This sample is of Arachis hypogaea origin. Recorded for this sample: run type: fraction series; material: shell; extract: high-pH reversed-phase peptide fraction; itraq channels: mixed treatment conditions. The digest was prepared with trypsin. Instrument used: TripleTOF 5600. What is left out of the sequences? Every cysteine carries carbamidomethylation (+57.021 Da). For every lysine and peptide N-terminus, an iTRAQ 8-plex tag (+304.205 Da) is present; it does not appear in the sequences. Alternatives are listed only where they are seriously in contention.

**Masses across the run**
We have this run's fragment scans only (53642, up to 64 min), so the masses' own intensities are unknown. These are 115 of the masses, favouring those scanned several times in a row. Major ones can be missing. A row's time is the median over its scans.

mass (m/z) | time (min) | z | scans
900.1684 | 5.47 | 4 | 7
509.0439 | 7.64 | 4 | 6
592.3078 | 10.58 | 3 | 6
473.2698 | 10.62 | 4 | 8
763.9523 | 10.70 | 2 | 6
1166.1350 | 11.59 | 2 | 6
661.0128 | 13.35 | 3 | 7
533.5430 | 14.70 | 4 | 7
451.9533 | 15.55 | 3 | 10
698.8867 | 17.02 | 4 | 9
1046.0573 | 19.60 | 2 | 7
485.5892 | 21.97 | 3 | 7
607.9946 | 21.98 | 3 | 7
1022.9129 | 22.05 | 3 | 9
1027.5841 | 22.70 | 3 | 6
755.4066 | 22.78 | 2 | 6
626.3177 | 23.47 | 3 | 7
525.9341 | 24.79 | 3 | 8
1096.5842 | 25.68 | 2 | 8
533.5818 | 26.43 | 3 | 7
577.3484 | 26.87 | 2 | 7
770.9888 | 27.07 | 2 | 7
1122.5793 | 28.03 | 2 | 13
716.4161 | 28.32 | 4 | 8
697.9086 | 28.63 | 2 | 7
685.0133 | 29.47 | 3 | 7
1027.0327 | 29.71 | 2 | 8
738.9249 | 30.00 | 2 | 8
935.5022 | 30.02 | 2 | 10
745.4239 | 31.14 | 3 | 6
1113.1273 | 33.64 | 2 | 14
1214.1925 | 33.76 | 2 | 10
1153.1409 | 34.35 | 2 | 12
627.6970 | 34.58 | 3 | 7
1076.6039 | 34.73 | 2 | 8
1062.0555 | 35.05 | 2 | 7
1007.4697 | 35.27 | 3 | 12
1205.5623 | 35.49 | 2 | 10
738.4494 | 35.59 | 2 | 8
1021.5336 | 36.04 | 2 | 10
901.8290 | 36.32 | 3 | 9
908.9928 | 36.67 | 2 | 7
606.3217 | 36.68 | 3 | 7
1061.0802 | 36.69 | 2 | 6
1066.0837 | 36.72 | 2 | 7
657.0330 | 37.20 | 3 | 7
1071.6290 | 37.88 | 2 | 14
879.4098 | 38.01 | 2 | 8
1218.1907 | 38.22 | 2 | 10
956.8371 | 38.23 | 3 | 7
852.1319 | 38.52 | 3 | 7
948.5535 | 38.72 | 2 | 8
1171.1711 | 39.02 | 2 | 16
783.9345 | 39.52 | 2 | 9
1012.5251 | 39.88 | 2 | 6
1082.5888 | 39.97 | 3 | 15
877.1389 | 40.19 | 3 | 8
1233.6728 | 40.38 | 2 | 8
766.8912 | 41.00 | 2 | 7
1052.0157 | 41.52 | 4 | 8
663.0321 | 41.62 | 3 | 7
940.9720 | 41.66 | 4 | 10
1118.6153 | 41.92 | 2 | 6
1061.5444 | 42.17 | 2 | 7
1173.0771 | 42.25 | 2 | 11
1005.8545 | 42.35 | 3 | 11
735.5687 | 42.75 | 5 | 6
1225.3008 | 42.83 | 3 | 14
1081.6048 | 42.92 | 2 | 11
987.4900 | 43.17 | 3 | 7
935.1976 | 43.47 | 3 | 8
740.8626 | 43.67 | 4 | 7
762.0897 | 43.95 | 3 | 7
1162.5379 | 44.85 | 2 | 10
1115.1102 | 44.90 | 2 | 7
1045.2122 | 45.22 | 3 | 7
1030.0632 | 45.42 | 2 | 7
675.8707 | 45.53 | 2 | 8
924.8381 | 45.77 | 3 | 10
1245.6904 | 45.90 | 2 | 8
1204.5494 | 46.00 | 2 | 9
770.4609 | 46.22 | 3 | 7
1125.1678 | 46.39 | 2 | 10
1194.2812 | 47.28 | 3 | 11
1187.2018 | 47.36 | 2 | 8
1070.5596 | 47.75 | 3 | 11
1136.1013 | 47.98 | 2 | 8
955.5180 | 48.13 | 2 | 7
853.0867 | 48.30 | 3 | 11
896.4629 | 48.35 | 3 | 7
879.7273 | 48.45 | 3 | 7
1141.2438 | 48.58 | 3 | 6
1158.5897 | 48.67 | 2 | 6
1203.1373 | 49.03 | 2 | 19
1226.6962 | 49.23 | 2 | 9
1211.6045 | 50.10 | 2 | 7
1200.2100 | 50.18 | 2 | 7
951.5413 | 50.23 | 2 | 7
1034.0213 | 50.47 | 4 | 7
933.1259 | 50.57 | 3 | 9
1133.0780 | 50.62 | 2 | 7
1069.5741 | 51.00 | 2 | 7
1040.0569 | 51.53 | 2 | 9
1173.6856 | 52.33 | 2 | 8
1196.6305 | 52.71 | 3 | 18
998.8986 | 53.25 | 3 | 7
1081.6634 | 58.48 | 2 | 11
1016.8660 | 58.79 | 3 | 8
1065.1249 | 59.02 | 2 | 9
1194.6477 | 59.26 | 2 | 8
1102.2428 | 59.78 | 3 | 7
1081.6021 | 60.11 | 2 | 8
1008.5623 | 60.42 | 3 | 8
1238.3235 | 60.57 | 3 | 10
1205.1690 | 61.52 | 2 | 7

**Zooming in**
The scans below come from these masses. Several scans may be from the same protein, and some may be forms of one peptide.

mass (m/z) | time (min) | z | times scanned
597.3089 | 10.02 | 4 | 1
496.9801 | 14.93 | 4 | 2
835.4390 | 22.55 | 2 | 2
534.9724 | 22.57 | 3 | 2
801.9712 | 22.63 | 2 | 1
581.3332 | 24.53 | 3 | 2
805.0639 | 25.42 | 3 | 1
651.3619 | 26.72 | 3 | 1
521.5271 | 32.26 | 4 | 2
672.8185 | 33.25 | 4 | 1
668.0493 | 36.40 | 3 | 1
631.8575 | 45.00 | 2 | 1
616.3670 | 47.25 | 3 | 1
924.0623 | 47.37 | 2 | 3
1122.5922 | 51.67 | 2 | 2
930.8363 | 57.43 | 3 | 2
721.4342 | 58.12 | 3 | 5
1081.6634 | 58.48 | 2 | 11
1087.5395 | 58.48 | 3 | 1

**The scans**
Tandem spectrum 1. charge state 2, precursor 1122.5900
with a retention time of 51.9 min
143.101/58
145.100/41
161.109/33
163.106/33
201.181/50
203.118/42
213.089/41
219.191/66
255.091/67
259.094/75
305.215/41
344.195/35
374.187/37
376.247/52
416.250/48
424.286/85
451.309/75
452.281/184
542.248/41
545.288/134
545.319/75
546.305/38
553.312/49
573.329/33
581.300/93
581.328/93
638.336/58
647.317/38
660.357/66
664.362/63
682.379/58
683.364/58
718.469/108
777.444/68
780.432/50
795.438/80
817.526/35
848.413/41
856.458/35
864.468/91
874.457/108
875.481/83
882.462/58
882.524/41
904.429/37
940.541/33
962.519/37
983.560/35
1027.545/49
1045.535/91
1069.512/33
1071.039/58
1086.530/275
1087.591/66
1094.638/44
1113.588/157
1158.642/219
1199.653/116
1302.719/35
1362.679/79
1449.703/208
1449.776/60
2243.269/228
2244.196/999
Putative peptide: FETLSYLPDLTDEQLR
Chance of being right: 0.99
Not ruled out: none
Source protein: Ribulose bisphosphate carboxylase small subunit (rbcS, A0A075M506)
Annotation:
416.25	y3
874.46	y7
1086.53	y9
1362.68	y11
1449.70	y12
452.28	b1
581.33	b2
682.38	b3
795.44	b4
1045.54	b6
1158.64	b7
856.46	y7-H2O
1069.51	y9-NH3
664.36	b3-H2O
777.44	b4-H2O
864.47	b5-H2O
1027.55	b6-H2O
424.29	a1
1113.59	precursor-H2O²⁺

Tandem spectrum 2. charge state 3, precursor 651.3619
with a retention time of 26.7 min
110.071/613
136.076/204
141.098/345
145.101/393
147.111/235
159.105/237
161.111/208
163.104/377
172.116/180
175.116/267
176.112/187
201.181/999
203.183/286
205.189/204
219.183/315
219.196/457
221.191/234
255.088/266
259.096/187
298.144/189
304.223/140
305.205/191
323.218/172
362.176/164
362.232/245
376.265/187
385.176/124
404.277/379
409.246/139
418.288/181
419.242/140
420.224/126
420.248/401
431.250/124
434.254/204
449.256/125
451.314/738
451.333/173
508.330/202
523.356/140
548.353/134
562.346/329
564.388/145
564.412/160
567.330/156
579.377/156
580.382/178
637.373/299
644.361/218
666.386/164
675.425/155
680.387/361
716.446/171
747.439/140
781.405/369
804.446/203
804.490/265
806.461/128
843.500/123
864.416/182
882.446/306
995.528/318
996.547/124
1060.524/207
Putative peptide: DFVDTLLQHQK
Chance of being right: 0.99
Not ruled out: none
Source protein: Cytochrome P450 (Ahy_B03g068706, A0A445AAL9)
Annotation:
451.31	y1
579.38	y2
716.45	y3
420.25	b1
666.39	b3
781.41	b4
882.45	b5
995.53	b6
562.35	y2-NH3
110.07	imm H

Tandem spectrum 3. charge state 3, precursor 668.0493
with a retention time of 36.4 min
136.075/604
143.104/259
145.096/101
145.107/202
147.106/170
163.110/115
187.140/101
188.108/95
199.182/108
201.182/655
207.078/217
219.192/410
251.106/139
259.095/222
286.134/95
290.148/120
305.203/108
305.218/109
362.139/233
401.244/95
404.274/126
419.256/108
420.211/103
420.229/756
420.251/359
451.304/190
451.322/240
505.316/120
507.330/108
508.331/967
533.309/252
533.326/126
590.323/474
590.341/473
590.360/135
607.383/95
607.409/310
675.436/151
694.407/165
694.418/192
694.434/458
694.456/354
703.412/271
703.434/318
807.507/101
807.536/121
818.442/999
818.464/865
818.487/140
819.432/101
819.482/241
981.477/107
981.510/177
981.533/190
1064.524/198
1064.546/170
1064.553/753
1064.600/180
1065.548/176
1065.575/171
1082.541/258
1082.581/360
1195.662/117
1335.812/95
Putative peptide: DLGLDYTIISVGK
Chance of being right: 0.99
Not ruled out: none
Source protein: F-ATPase gamma subunit (Ahy_A04g021217, A0A445DJL9)
Annotation:
451.32	y1
508.33	y2
607.41	y3
694.43	y4
807.54	y5
404.27	y5²⁺
533.33	b2
590.34	b3
703.43	b4
818.46	b5
981.51	b6
1082.58	b7
1195.66	b8
1064.55	b7-H2O
675.44	a4
136.08	imm Y
1065.55	b7-H2O iso1

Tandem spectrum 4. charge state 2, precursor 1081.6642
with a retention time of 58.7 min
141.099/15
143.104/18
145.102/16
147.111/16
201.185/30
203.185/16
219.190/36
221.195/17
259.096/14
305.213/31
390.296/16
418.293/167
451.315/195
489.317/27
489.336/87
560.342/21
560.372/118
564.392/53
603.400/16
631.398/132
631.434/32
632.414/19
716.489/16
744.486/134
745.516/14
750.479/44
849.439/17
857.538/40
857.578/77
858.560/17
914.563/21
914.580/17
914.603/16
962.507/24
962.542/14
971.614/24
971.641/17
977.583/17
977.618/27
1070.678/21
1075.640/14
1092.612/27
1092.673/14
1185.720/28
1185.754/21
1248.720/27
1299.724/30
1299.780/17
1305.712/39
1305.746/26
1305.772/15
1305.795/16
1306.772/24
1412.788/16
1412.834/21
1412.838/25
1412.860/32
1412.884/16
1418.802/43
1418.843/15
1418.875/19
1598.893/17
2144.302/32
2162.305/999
Putative peptide: LAAAILGGVDNIWIK
Chance of being right: 0.99
Not ruled out: none
Source protein: Mediator of RNA polymerase II transcription subunit 36a (Ahy_A03g016818, A0A445E4F1)
Annotation:
451.32	y1
564.39	y2
750.48	y3
977.62	y5
1248.72	y8
1305.75	y9
1418.84	y10
418.29	b1
489.34	b2
560.37	b3
631.40	b4
744.49	b5
857.58	b6
914.60	b7
971.61	b8
1070.68	b9
1185.72	b10
1299.78	b11
1412.84	b12
1598.89	b13
390.30	a1
2162.31	precursor
305.21	intact tag

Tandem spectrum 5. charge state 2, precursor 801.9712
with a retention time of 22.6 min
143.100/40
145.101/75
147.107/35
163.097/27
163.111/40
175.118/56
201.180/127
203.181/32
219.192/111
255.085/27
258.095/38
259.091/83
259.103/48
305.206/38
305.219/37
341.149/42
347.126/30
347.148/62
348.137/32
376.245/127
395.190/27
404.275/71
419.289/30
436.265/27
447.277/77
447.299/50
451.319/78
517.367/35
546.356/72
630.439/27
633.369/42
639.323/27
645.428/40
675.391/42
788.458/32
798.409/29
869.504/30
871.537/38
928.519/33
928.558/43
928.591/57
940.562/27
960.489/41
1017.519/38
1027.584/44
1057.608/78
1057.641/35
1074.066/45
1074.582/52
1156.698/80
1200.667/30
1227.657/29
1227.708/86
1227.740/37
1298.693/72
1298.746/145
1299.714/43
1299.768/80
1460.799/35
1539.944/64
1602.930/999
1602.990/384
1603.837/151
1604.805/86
Putative peptide: AAVEGGATIIQLR
Chance of being right: 0.90
Not ruled out: none
Source protein: Uncharacterized protein (Ahy_B04g069239, A0A444ZC06)
Annotation:
175.12	y1
871.54	y8
436.27	y8²⁺
928.56	y9
1057.61	y10
1227.71	y12
376.25	b1
546.36	b3
675.39	b4
1298.75	b11-NH3
419.29	a2

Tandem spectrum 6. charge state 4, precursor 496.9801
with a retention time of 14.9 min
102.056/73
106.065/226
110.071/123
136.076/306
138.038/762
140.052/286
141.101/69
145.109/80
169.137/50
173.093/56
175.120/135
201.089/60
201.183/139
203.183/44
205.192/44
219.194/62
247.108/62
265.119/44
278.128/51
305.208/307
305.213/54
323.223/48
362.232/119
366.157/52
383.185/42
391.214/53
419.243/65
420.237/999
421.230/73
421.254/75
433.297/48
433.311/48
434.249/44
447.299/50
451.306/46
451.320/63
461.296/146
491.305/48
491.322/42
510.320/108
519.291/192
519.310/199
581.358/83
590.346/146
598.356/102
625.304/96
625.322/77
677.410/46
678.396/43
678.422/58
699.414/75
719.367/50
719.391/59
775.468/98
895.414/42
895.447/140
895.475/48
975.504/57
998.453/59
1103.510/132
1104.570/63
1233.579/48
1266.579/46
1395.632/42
Putative peptide: GIDEDHPSLNPDSER
Chance of being right: 0.30
Not ruled out: another sequence or form - 0.70
Source protein: Uncharacterized protein (Ahy_A04g019390, A0A445DFU8), if the peptide is right
Annotation:
175.12	y1
1266.58	y11
1395.63	y12
362.23	b1
590.35	b3
719.39	b4
102.06	imm E
110.07	imm H
305.21	intact tag

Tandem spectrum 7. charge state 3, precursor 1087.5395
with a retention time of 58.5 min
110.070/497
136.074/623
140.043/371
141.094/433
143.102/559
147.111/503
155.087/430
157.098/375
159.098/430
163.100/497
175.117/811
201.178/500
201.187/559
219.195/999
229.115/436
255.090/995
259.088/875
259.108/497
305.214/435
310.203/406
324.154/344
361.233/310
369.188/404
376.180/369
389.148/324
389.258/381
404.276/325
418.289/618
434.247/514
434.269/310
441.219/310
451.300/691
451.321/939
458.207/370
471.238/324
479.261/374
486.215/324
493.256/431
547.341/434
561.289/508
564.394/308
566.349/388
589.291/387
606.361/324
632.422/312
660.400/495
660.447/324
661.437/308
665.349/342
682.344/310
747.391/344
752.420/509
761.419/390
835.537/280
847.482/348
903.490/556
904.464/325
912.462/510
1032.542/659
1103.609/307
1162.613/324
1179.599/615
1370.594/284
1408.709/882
Putative peptide: EIINEEFGDGIMSAIDFYCSVDK
Chance of being right: 0.90
Not ruled out: none
Source protein: Cyanate hydratase (CYN, A0A445C853)
Annotation:
451.32	y1
566.35	y2
912.46	y5
434.25	b1
547.34	b2
1032.54	b6
1179.60	b7
1408.71	b10
1162.61	b7-NH3
632.42	a3
486.22	int(INEE)
136.07	imm Y
305.21	intact tag

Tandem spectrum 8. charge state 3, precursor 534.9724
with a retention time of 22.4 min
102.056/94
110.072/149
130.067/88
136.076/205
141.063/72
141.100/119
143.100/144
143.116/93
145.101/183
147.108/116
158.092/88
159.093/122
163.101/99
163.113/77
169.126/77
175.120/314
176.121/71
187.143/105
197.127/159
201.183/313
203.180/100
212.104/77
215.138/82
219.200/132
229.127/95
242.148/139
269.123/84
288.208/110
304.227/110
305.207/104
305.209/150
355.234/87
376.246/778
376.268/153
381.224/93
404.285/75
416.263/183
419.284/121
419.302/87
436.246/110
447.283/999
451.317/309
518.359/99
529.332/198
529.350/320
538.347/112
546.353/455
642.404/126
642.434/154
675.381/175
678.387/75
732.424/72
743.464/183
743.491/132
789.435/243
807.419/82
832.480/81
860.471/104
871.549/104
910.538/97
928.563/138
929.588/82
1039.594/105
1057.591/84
The same neutral mass as scan 5, at another charge and at about the same time. Recurring here: scan 5's b1, b3, y1, y8, y9 and y10.
Putative peptide: AAVEGGATIIQLR
Chance of being right: 0.99
Not ruled out: none
Source protein: Uncharacterized protein (Ahy_B04g069239, A0A444ZC06)
Annotation:
175.12	y1
288.21	y2
416.26	y3
529.35	y4
642.43	y5
743.46	y6
871.55	y8
928.56	y9
1057.59	y10
376.25	b1
447.28	b2
546.35	b3
732.42	b5
789.44	b6
860.47	b7
158.09	y1-NH3
910.54	y9-H2O
1039.59	y10-H2O
419.28	a2
518.36	a3
187.14	int(TI-CO)
197.13	int(TI-H2O)
215.14	int(TI)
355.23	int(IIQ)
102.06	imm E

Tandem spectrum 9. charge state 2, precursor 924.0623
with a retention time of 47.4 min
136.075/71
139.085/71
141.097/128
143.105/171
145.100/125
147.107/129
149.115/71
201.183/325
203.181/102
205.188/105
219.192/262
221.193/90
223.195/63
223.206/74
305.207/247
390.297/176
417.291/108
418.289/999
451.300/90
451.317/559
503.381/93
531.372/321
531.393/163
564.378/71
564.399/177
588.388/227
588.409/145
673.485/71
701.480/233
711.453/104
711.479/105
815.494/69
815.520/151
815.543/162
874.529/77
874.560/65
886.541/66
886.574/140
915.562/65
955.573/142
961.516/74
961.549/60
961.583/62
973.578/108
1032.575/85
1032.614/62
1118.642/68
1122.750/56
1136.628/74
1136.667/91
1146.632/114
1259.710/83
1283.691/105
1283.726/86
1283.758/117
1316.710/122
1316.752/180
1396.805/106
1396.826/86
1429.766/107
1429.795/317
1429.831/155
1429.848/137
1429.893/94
Putative peptide: ILGLNASYFLK
Chance of being right: 0.99
Not ruled out: none
Source protein: Mediator of RNA polymerase II transcription subunit 36a (Ahy_A03g016818, A0A445E4F1)
Annotation:
451.32	y1
564.40	y2
711.48	y3
874.53	y4
961.58	y5
1032.61	y6
1146.63	y7
1259.71	y8
1316.75	y9
1429.83	y10
418.29	b1
531.37	b2
588.41	b3
701.48	b4
815.52	b5
886.57	b6
1136.67	b8
1283.73	b9
1396.81	b10
955.57	b7-H2O
1118.64	b8-H2O
390.30	a1
503.38	a2
673.49	a4
915.56	precursor-NH3²⁺
136.08	imm Y

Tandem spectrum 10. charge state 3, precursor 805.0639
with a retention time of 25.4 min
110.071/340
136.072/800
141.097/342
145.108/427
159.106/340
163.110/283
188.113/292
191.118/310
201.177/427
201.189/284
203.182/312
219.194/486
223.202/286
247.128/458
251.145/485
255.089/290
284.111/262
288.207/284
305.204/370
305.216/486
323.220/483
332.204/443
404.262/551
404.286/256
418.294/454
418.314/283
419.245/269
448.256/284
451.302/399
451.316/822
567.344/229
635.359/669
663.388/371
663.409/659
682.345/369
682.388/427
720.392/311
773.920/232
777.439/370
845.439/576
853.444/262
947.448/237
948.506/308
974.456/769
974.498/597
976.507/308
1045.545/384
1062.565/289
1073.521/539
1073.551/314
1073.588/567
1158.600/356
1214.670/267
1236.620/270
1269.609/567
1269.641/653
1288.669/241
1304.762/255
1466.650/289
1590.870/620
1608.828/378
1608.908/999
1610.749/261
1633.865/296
Putative peptide: VYDYDIYNDIGDPDK
Chance of being right: 0.45
Not ruled out: VYDYEVYN[+0.9840]DLGNPDK - 0.20; VYDYEVYNDLGNPDK isolated at M+1 - 0.05; another sequence or form - 0.30
Annotation (top candidate):
451.32	y1
663.39	y3
332.20	y3²⁺
404.29	b1
567.34	b2
845.44	b4
1073.55	b6
1236.62	b7
1045.55	y7-H2O
305.22	intact tag

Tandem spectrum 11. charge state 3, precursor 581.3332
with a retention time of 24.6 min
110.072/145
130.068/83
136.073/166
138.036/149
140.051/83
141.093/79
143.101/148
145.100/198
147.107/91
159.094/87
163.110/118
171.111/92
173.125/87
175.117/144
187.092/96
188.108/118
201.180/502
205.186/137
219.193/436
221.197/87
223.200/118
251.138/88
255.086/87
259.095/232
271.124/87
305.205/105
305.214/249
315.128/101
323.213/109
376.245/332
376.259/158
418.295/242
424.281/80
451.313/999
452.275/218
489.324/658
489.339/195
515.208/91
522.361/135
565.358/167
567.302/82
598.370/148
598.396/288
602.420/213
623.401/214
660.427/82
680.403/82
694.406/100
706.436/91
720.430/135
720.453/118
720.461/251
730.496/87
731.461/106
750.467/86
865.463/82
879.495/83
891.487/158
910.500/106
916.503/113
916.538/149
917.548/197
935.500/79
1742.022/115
Putative peptide: FLEGGTLPTAK
Chance of being right: 0.99
Not ruled out: none
Source protein: F-ATPase gamma subunit (Ahy_A04g021217, A0A445DJL9)
Annotation:
451.31	y1
522.36	y2
623.40	y3
720.45	y4
452.28	b1
565.36	b2
694.41	b3
917.55	y6-NH3
891.49	b6-H2O
424.28	a1
1742.02	precursor
305.21	intact tag

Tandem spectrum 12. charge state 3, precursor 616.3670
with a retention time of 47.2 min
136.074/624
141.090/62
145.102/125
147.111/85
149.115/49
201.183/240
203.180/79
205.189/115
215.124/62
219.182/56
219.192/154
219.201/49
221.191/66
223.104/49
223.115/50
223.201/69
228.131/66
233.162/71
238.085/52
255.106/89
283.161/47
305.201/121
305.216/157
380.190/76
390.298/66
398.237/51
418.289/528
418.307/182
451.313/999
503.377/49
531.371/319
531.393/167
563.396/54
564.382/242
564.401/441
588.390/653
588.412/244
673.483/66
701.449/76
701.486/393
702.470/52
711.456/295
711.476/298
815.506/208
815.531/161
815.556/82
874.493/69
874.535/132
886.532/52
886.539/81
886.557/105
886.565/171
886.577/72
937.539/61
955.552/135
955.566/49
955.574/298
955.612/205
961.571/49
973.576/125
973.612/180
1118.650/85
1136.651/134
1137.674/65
Same neutral mass as scan 9, at another charge and at about the same time. The peaks in common include that scan's b5, b6, b8, y1, y2, y3, y4 and y5.
Putative peptide: ILGLNASYFLK
Chance of being right: 0.99
Not ruled out: none
Source protein: Mediator of RNA polymerase II transcription subunit 36a (Ahy_A03g016818, A0A445E4F1)
Annotation:
451.31	y1
564.40	y2
711.48	y3
874.54	y4
961.57	y5
418.29	b1
531.37	b2
588.41	b3
701.49	b4
815.53	b5
886.57	b6
973.61	b7
1136.65	b8
955.57	b7-H2O
1118.65	b8-H2O
390.30	a1
503.38	a2
398.24	int(LGLN)
136.07	imm Y

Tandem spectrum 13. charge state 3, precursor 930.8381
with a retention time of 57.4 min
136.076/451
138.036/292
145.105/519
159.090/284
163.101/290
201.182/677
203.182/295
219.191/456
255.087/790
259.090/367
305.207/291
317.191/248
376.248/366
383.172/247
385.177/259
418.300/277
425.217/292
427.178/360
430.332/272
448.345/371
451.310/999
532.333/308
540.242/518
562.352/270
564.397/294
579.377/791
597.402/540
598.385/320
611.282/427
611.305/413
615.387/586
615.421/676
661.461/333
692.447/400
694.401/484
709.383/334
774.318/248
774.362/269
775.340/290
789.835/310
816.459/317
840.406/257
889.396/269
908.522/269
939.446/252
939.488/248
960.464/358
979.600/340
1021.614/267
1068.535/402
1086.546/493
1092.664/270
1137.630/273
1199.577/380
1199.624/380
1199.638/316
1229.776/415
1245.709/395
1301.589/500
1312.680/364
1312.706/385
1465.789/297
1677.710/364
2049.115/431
Putative peptide: LSGM[+15.9949]ETFLIDAEALASELQK
Chance of being right: 0.98
Not ruled out: none
Source protein: SUI1 domain-containing protein (Ahy_A08g040719, A0A445C052)
Annotation:
451.31	y1
579.38	y2
908.52	y5
1092.66	y7
418.30	b1
562.35	b3
709.38	b4
939.49	b6
1086.55	b7
1199.62	b8
1312.71	b9
1068.54	b7-H2O

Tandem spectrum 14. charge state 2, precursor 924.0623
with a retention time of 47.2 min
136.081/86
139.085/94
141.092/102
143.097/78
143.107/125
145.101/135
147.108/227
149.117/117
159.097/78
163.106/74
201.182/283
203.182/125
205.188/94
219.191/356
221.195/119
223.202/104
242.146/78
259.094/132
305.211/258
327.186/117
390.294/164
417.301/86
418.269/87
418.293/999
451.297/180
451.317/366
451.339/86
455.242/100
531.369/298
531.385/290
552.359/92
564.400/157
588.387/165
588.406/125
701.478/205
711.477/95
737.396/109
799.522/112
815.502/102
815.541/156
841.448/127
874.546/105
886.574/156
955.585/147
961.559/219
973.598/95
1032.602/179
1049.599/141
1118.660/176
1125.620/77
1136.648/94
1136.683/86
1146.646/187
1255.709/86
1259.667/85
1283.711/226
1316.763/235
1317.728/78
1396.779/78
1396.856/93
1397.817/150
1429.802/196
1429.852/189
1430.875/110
Same precursor as scan 9 and at about the same time. The peaks in common include that scan's y1, y2, y3, y4, y6, y7, y9 and y10.
Putative peptide: ILGLNASYFLK
Chance of being right: 0.99
Not ruled out: none
Source protein: Mediator of RNA polymerase II transcription subunit 36a (Ahy_A03g016818, A0A445E4F1)
Annotation:
451.32	y1
564.40	y2
711.48	y3
874.55	y4
961.56	y5
1032.60	y6
1146.65	y7
1316.76	y9
1429.85	y10
418.29	b1
531.39	b2
588.41	b3
701.48	b4
815.54	b5
886.57	b6
973.60	b7
1136.65	b8
1283.71	b9
955.59	b7-H2O
1118.66	b8-H2O
305.21	intact tag

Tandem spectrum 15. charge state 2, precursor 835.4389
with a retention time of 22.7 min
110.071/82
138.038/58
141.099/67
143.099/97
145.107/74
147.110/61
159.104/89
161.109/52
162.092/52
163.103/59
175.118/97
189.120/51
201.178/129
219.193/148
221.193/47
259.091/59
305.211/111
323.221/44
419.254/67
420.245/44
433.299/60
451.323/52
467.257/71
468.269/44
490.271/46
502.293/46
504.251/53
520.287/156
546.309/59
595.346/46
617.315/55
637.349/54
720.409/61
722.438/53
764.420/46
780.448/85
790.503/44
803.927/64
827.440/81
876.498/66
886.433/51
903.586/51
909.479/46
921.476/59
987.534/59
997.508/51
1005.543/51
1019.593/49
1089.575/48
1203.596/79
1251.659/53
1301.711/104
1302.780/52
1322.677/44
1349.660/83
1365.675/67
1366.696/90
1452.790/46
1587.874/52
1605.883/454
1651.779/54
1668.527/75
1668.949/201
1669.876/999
Putative peptide: NM[+15.9949]VESLGVPTFR
Chance of being right: 0.90
Not ruled out: none
Source protein: Dihydrolipoamide acetyltransferase component of pyruvate dehydrogenase complex (Ahy_B09g099147, A0A444XTX5)
Annotation:
175.12	y1
520.29	y4
876.50	y8
1005.54	y9
1251.66	y11
419.25	b1
987.53	y9-H2O
617.32	y11-H2O²⁺
502.29	b2-CH4SO
305.21	intact tag

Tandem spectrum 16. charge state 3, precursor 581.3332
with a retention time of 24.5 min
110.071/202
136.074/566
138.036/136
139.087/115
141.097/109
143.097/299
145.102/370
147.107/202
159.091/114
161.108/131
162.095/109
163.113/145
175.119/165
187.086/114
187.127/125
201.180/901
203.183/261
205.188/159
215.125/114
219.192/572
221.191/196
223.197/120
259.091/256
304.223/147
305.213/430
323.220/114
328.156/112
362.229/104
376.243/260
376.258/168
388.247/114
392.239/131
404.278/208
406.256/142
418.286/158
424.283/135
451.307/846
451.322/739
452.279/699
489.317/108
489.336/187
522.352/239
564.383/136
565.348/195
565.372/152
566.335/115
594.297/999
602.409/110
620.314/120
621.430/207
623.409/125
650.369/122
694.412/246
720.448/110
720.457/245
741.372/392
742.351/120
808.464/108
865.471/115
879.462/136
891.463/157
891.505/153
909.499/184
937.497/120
Same precursor as scan 11 and at about the same time. The peaks in common include scan 11's b1, b2, b3, y1, y2, y3 and y4.
Putative peptide: FLEGGTLPTAK
Chance of being right: 0.99
Not ruled out: none
Source protein: F-ATPase gamma subunit (Ahy_A04g021217, A0A445DJL9)
Annotation:
451.32	y1
522.35	y2
623.41	y3
720.46	y4
452.28	b1
565.37	b2
694.41	b3
808.46	b5
909.50	b6
891.51	b6-H2O
424.28	a1
305.21	intact tag

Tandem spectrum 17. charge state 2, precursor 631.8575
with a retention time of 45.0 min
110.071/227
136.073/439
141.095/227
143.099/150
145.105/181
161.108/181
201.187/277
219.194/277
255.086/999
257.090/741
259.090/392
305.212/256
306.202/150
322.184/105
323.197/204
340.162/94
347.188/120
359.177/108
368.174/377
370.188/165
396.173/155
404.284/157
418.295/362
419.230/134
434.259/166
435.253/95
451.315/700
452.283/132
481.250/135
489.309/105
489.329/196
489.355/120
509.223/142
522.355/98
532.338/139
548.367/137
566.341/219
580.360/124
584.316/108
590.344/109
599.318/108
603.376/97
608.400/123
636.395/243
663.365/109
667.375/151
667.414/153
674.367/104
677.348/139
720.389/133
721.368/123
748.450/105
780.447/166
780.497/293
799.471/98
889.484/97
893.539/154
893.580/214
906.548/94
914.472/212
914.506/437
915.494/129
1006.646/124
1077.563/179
Putative peptide: unidentified

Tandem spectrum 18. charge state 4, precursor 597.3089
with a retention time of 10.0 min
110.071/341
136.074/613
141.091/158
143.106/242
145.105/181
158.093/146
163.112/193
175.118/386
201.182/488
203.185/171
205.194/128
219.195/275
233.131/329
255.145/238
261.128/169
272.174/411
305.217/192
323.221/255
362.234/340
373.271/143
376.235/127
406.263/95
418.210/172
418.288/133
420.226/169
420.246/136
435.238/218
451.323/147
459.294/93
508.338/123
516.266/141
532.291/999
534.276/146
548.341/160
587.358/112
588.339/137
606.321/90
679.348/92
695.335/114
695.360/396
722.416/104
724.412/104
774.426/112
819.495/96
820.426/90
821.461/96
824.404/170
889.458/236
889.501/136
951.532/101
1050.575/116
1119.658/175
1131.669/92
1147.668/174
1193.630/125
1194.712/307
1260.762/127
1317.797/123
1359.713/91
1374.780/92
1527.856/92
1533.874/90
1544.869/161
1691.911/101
Putative peptide: GPQHARPVLGGSTEYPYPR
Chance of being right: 0.99
Not ruled out: none
Source protein: Lipoxygenase (LOX7_G2, A0A0D4CI32)
Annotation:
175.12	y1
272.17	y2
435.24	y3
532.29	y4
695.36	y5
824.40	y6
362.23	b1
459.29	b2
587.36	b3
724.41	b4
951.53	b6
1147.67	b8
1260.76	b9
1317.80	b10
1374.78	b11
1691.91	b14
158.09	y1-NH3
255.15	y2-NH3
418.21	y3-NH3
722.42	b12-H2O²⁺
1544.87	b13-H2O
110.07	imm H
136.07	imm Y
305.22	intact tag

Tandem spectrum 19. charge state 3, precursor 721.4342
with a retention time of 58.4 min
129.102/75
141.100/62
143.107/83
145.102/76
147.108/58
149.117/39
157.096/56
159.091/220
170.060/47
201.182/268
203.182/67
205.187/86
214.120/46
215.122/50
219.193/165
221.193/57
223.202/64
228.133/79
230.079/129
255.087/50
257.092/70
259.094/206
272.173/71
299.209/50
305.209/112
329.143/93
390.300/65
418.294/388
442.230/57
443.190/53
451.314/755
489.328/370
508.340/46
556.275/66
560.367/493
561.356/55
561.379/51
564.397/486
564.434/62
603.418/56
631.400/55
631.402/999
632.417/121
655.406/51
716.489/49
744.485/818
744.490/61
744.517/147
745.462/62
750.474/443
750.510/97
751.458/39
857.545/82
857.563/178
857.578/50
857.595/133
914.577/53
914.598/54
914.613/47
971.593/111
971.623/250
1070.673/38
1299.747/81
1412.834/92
The same neutral mass as scan 4, in a different charge state and at about the same time. Shared peaks include that scan's b6, b7, b8, b9, b12, y1, y2 and y3.
Putative peptide: LAAAILGGVDNIWIK
Chance of being right: 0.99
Not ruled out: none
Source protein: Mediator of RNA polymerase II transcription subunit 36a (Ahy_A03g016818, A0A445E4F1)
Annotation:
451.31	y1
564.40	y2
750.47	y3
418.29	b1
489.33	b2
560.37	b3
631.40	b4
744.49	b5
857.58	b6
914.60	b7
971.62	b8
1070.67	b9
1299.75	b11
1412.83	b12
390.30	a1
716.49	a5
129.10	int(GV-CO)
157.10	int(GV)
228.13	int(NI)
329.14	int(VDN)
442.23	int(VDNI)
159.09	imm W
305.21	intact tag

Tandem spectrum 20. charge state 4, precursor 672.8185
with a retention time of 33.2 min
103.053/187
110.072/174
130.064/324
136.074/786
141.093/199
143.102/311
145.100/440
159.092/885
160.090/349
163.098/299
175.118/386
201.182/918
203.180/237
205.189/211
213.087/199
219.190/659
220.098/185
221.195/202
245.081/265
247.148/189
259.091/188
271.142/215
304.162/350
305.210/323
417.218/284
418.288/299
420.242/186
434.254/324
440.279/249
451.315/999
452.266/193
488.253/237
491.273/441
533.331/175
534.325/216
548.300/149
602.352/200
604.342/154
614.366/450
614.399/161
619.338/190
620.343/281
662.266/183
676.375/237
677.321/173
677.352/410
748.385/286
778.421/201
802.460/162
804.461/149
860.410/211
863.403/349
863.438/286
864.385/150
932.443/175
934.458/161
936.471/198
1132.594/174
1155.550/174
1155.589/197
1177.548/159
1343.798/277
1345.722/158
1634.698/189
Putative peptide: EGWADAQDEFVETEYYK
Chance of being right: 0.99
Not ruled out: none
Source protein: Uncharacterized protein (Ahy_B05g079628, A0A444ZAD6)
Annotation:
451.32	y1
614.37	y2
434.25	b1
491.27	b2
677.35	b3
748.39	b4
863.40	b5
934.46	b6
1177.55	b8
136.07	imm Y
159.09	imm W
305.21	intact tag

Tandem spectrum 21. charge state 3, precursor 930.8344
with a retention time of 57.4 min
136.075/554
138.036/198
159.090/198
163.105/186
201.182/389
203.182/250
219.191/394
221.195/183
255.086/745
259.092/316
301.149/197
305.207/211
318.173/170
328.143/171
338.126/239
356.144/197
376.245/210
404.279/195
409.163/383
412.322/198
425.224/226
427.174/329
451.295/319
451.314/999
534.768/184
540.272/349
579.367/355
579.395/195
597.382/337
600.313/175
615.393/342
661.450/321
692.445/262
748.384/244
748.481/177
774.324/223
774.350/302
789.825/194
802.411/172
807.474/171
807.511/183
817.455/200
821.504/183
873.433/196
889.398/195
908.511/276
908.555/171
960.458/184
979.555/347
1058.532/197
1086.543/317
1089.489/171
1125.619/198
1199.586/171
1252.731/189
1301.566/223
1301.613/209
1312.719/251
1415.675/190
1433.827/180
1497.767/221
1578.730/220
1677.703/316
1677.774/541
The same precursor as scan 13 and at about the same time. Shared peaks include scan 13's b7, b9, y1 and y2.
Putative peptide: LSGM[+15.9949]ETFLIDAEALASELQK
Chance of being right: 0.90
Not ruled out: none
Source protein: SUI1 domain-containing protein (Ahy_A08g040719, A0A445C052)
Annotation:
451.31	y1
579.37	y2
692.45	y3
821.50	y4
979.56	y6
1086.54	b7
1312.72	b9

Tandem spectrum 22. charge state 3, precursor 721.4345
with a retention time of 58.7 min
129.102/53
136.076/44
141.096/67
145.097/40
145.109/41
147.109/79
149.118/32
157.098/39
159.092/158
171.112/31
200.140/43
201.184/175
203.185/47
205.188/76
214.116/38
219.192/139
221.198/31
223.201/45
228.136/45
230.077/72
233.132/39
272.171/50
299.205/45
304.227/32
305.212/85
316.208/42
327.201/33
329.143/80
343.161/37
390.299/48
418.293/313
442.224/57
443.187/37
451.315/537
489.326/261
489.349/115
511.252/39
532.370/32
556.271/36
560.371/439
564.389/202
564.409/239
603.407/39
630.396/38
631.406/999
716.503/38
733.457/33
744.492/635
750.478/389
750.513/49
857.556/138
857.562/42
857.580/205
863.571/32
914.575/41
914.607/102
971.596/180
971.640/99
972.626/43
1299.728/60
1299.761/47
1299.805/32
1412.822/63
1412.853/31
Same precursor as scan 19 and at about the same time. The peaks in common include that scan's b5, b6, b7, b11, b12, y1, y2 and y3.
Putative peptide: LAAAILGGVDNIWIK
Chance of being right: 0.99
Not ruled out: none
Source protein: Mediator of RNA polymerase II transcription subunit 36a (Ahy_A03g016818, A0A445E4F1)
Annotation:
451.32	y1
564.41	y2
750.48	y3
863.57	y4
418.29	b1
489.33	b2
560.37	b3
631.41	b4
744.49	b5
857.58	b6
914.61	b7
1299.76	b11
1412.85	b12
733.46	y3-NH3
390.30	a1
532.37	a3
129.10	int(GV-CO)
157.10	int(GV)
171.11	int(LG)
200.14	int(NI-CO)
228.14	int(NI)
230.08	int(DN)
327.20	int(AAAI)
343.16	int(DNI)
159.09	imm W
305.21	intact tag

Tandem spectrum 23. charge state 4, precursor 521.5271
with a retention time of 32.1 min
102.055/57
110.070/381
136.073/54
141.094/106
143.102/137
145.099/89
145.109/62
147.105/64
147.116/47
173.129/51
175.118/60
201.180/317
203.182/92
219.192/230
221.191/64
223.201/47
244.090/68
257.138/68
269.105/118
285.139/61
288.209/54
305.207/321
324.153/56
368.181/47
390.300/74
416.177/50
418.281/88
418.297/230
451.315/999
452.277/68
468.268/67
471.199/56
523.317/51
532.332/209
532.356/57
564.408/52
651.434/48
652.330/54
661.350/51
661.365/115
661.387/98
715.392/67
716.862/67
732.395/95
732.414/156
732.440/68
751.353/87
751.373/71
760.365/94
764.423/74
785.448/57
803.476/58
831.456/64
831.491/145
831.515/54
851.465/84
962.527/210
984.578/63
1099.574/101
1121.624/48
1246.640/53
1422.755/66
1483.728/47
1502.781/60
Putative peptide: LNEAVMHFGESIK
Chance of being right: 0.99
Not ruled out: none
Source protein: Cyanate hydratase (CYN, A0A445C853)
Annotation:
451.32	y1
564.41	y2
651.43	y3
984.58	y6
1121.62	y7
1422.76	y10
418.30	b1
532.33	b2
661.39	b3
732.41	b4
831.49	b5
962.53	b6
1099.57	b7
1246.64	b8
652.33	b9²⁺
716.86	b10²⁺
760.37	b11²⁺
715.39	b4-NH3
751.37	b11-H2O²⁺
390.30	a1
244.09	int(NE)
269.11	int(MH)
416.18	int(MHF)
471.20	int(HFGE)
102.06	imm E
110.07	imm H

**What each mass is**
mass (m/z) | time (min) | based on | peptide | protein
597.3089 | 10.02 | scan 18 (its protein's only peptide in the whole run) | GPQHARPVLGGSTEYPYPR | Lipoxygenase (A0A0D4CI32) (rests on one peptide)
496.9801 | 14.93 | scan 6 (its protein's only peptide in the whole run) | GIDEDHPSLNPDSER (only a guess) | Uncharacterized protein (A0A445DFU8), if the peptide is right (rests on one peptide)
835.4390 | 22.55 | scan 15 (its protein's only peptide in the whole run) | NM[+15.9949]VESLGVPTFR | Dihydrolipoamide acetyltransferase component of pyruvate dehydrogenase complex (A0A444XTX5) (rests on one peptide)
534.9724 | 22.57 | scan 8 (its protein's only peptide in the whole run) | AAVEGGATIIQLR | Uncharacterized protein (A0A444ZC06) (rests on one peptide)
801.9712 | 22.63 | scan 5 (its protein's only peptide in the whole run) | AAVEGGATIIQLR | Uncharacterized protein (A0A444ZC06) (rests on one peptide)
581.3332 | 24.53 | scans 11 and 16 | FLEGGTLPTAK | F-ATPase gamma subunit (A0A445DJL9)
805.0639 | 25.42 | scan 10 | VYDYDIYNDIGDPDK (only a guess) | -
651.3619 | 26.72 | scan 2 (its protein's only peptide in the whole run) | DFVDTLLQHQK | Cytochrome P450 (A0A445AAL9) (rests on one peptide)
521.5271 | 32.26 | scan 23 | LNEAVMHFGESIK | CYN
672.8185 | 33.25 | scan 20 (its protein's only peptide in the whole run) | EGWADAQDEFVETEYYK | Uncharacterized protein (A0A444ZAD6) (rests on one peptide)
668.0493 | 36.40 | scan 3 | DLGLDYTIISVGK | F-ATPase gamma subunit (A0A445DJL9)
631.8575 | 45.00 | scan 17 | unlabelled | -
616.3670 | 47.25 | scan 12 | ILGLNASYFLK | Mediator of RNA polymerase II transcription subunit 36a (A0A445E4F1)
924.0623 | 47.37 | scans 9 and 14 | ILGLNASYFLK | Mediator of RNA polymerase II transcription subunit 36a (A0A445E4F1)
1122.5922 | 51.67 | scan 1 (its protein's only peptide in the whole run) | FETLSYLPDLTDEQLR | rbcS (rests on one peptide)
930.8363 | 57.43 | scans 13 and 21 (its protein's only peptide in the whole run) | LSGM[+15.9949]ETFLIDAEALASELQK | SUI1 domain-containing protein (A0A445C052) (rests on one peptide)
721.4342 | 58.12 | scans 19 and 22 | LAAAILGGVDNIWIK | Mediator of RNA polymerase II transcription subunit 36a (A0A445E4F1)
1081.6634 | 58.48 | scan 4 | LAAAILGGVDNIWIK | Mediator of RNA polymerase II transcription subunit 36a (A0A445E4F1)
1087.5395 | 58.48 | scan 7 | EIINEEFGDGIMSAIDFYCSVDK | CYN

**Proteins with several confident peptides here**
- Scans 3, 11 and 16: 2 peptides of F-ATPase gamma subunit (Ahy_A04g021217, A0A445DJL9). These scans cover residues 261-273 and 290-300 of its 475 residues.
- Scans 4, 9, 12, 14, 19 and 22: 2 peptides of Mediator of RNA polymerase II transcription subunit 36a (Ahy_A03g016818, A0A445E4F1). These scans cover residues 130-144 and 231-241 of its 309 residues.
- Scans 7 and 23: 2 peptides of Cyanate hydratase (CYN, A0A445C853). These scans cover residues 92-127 of its 165 residues.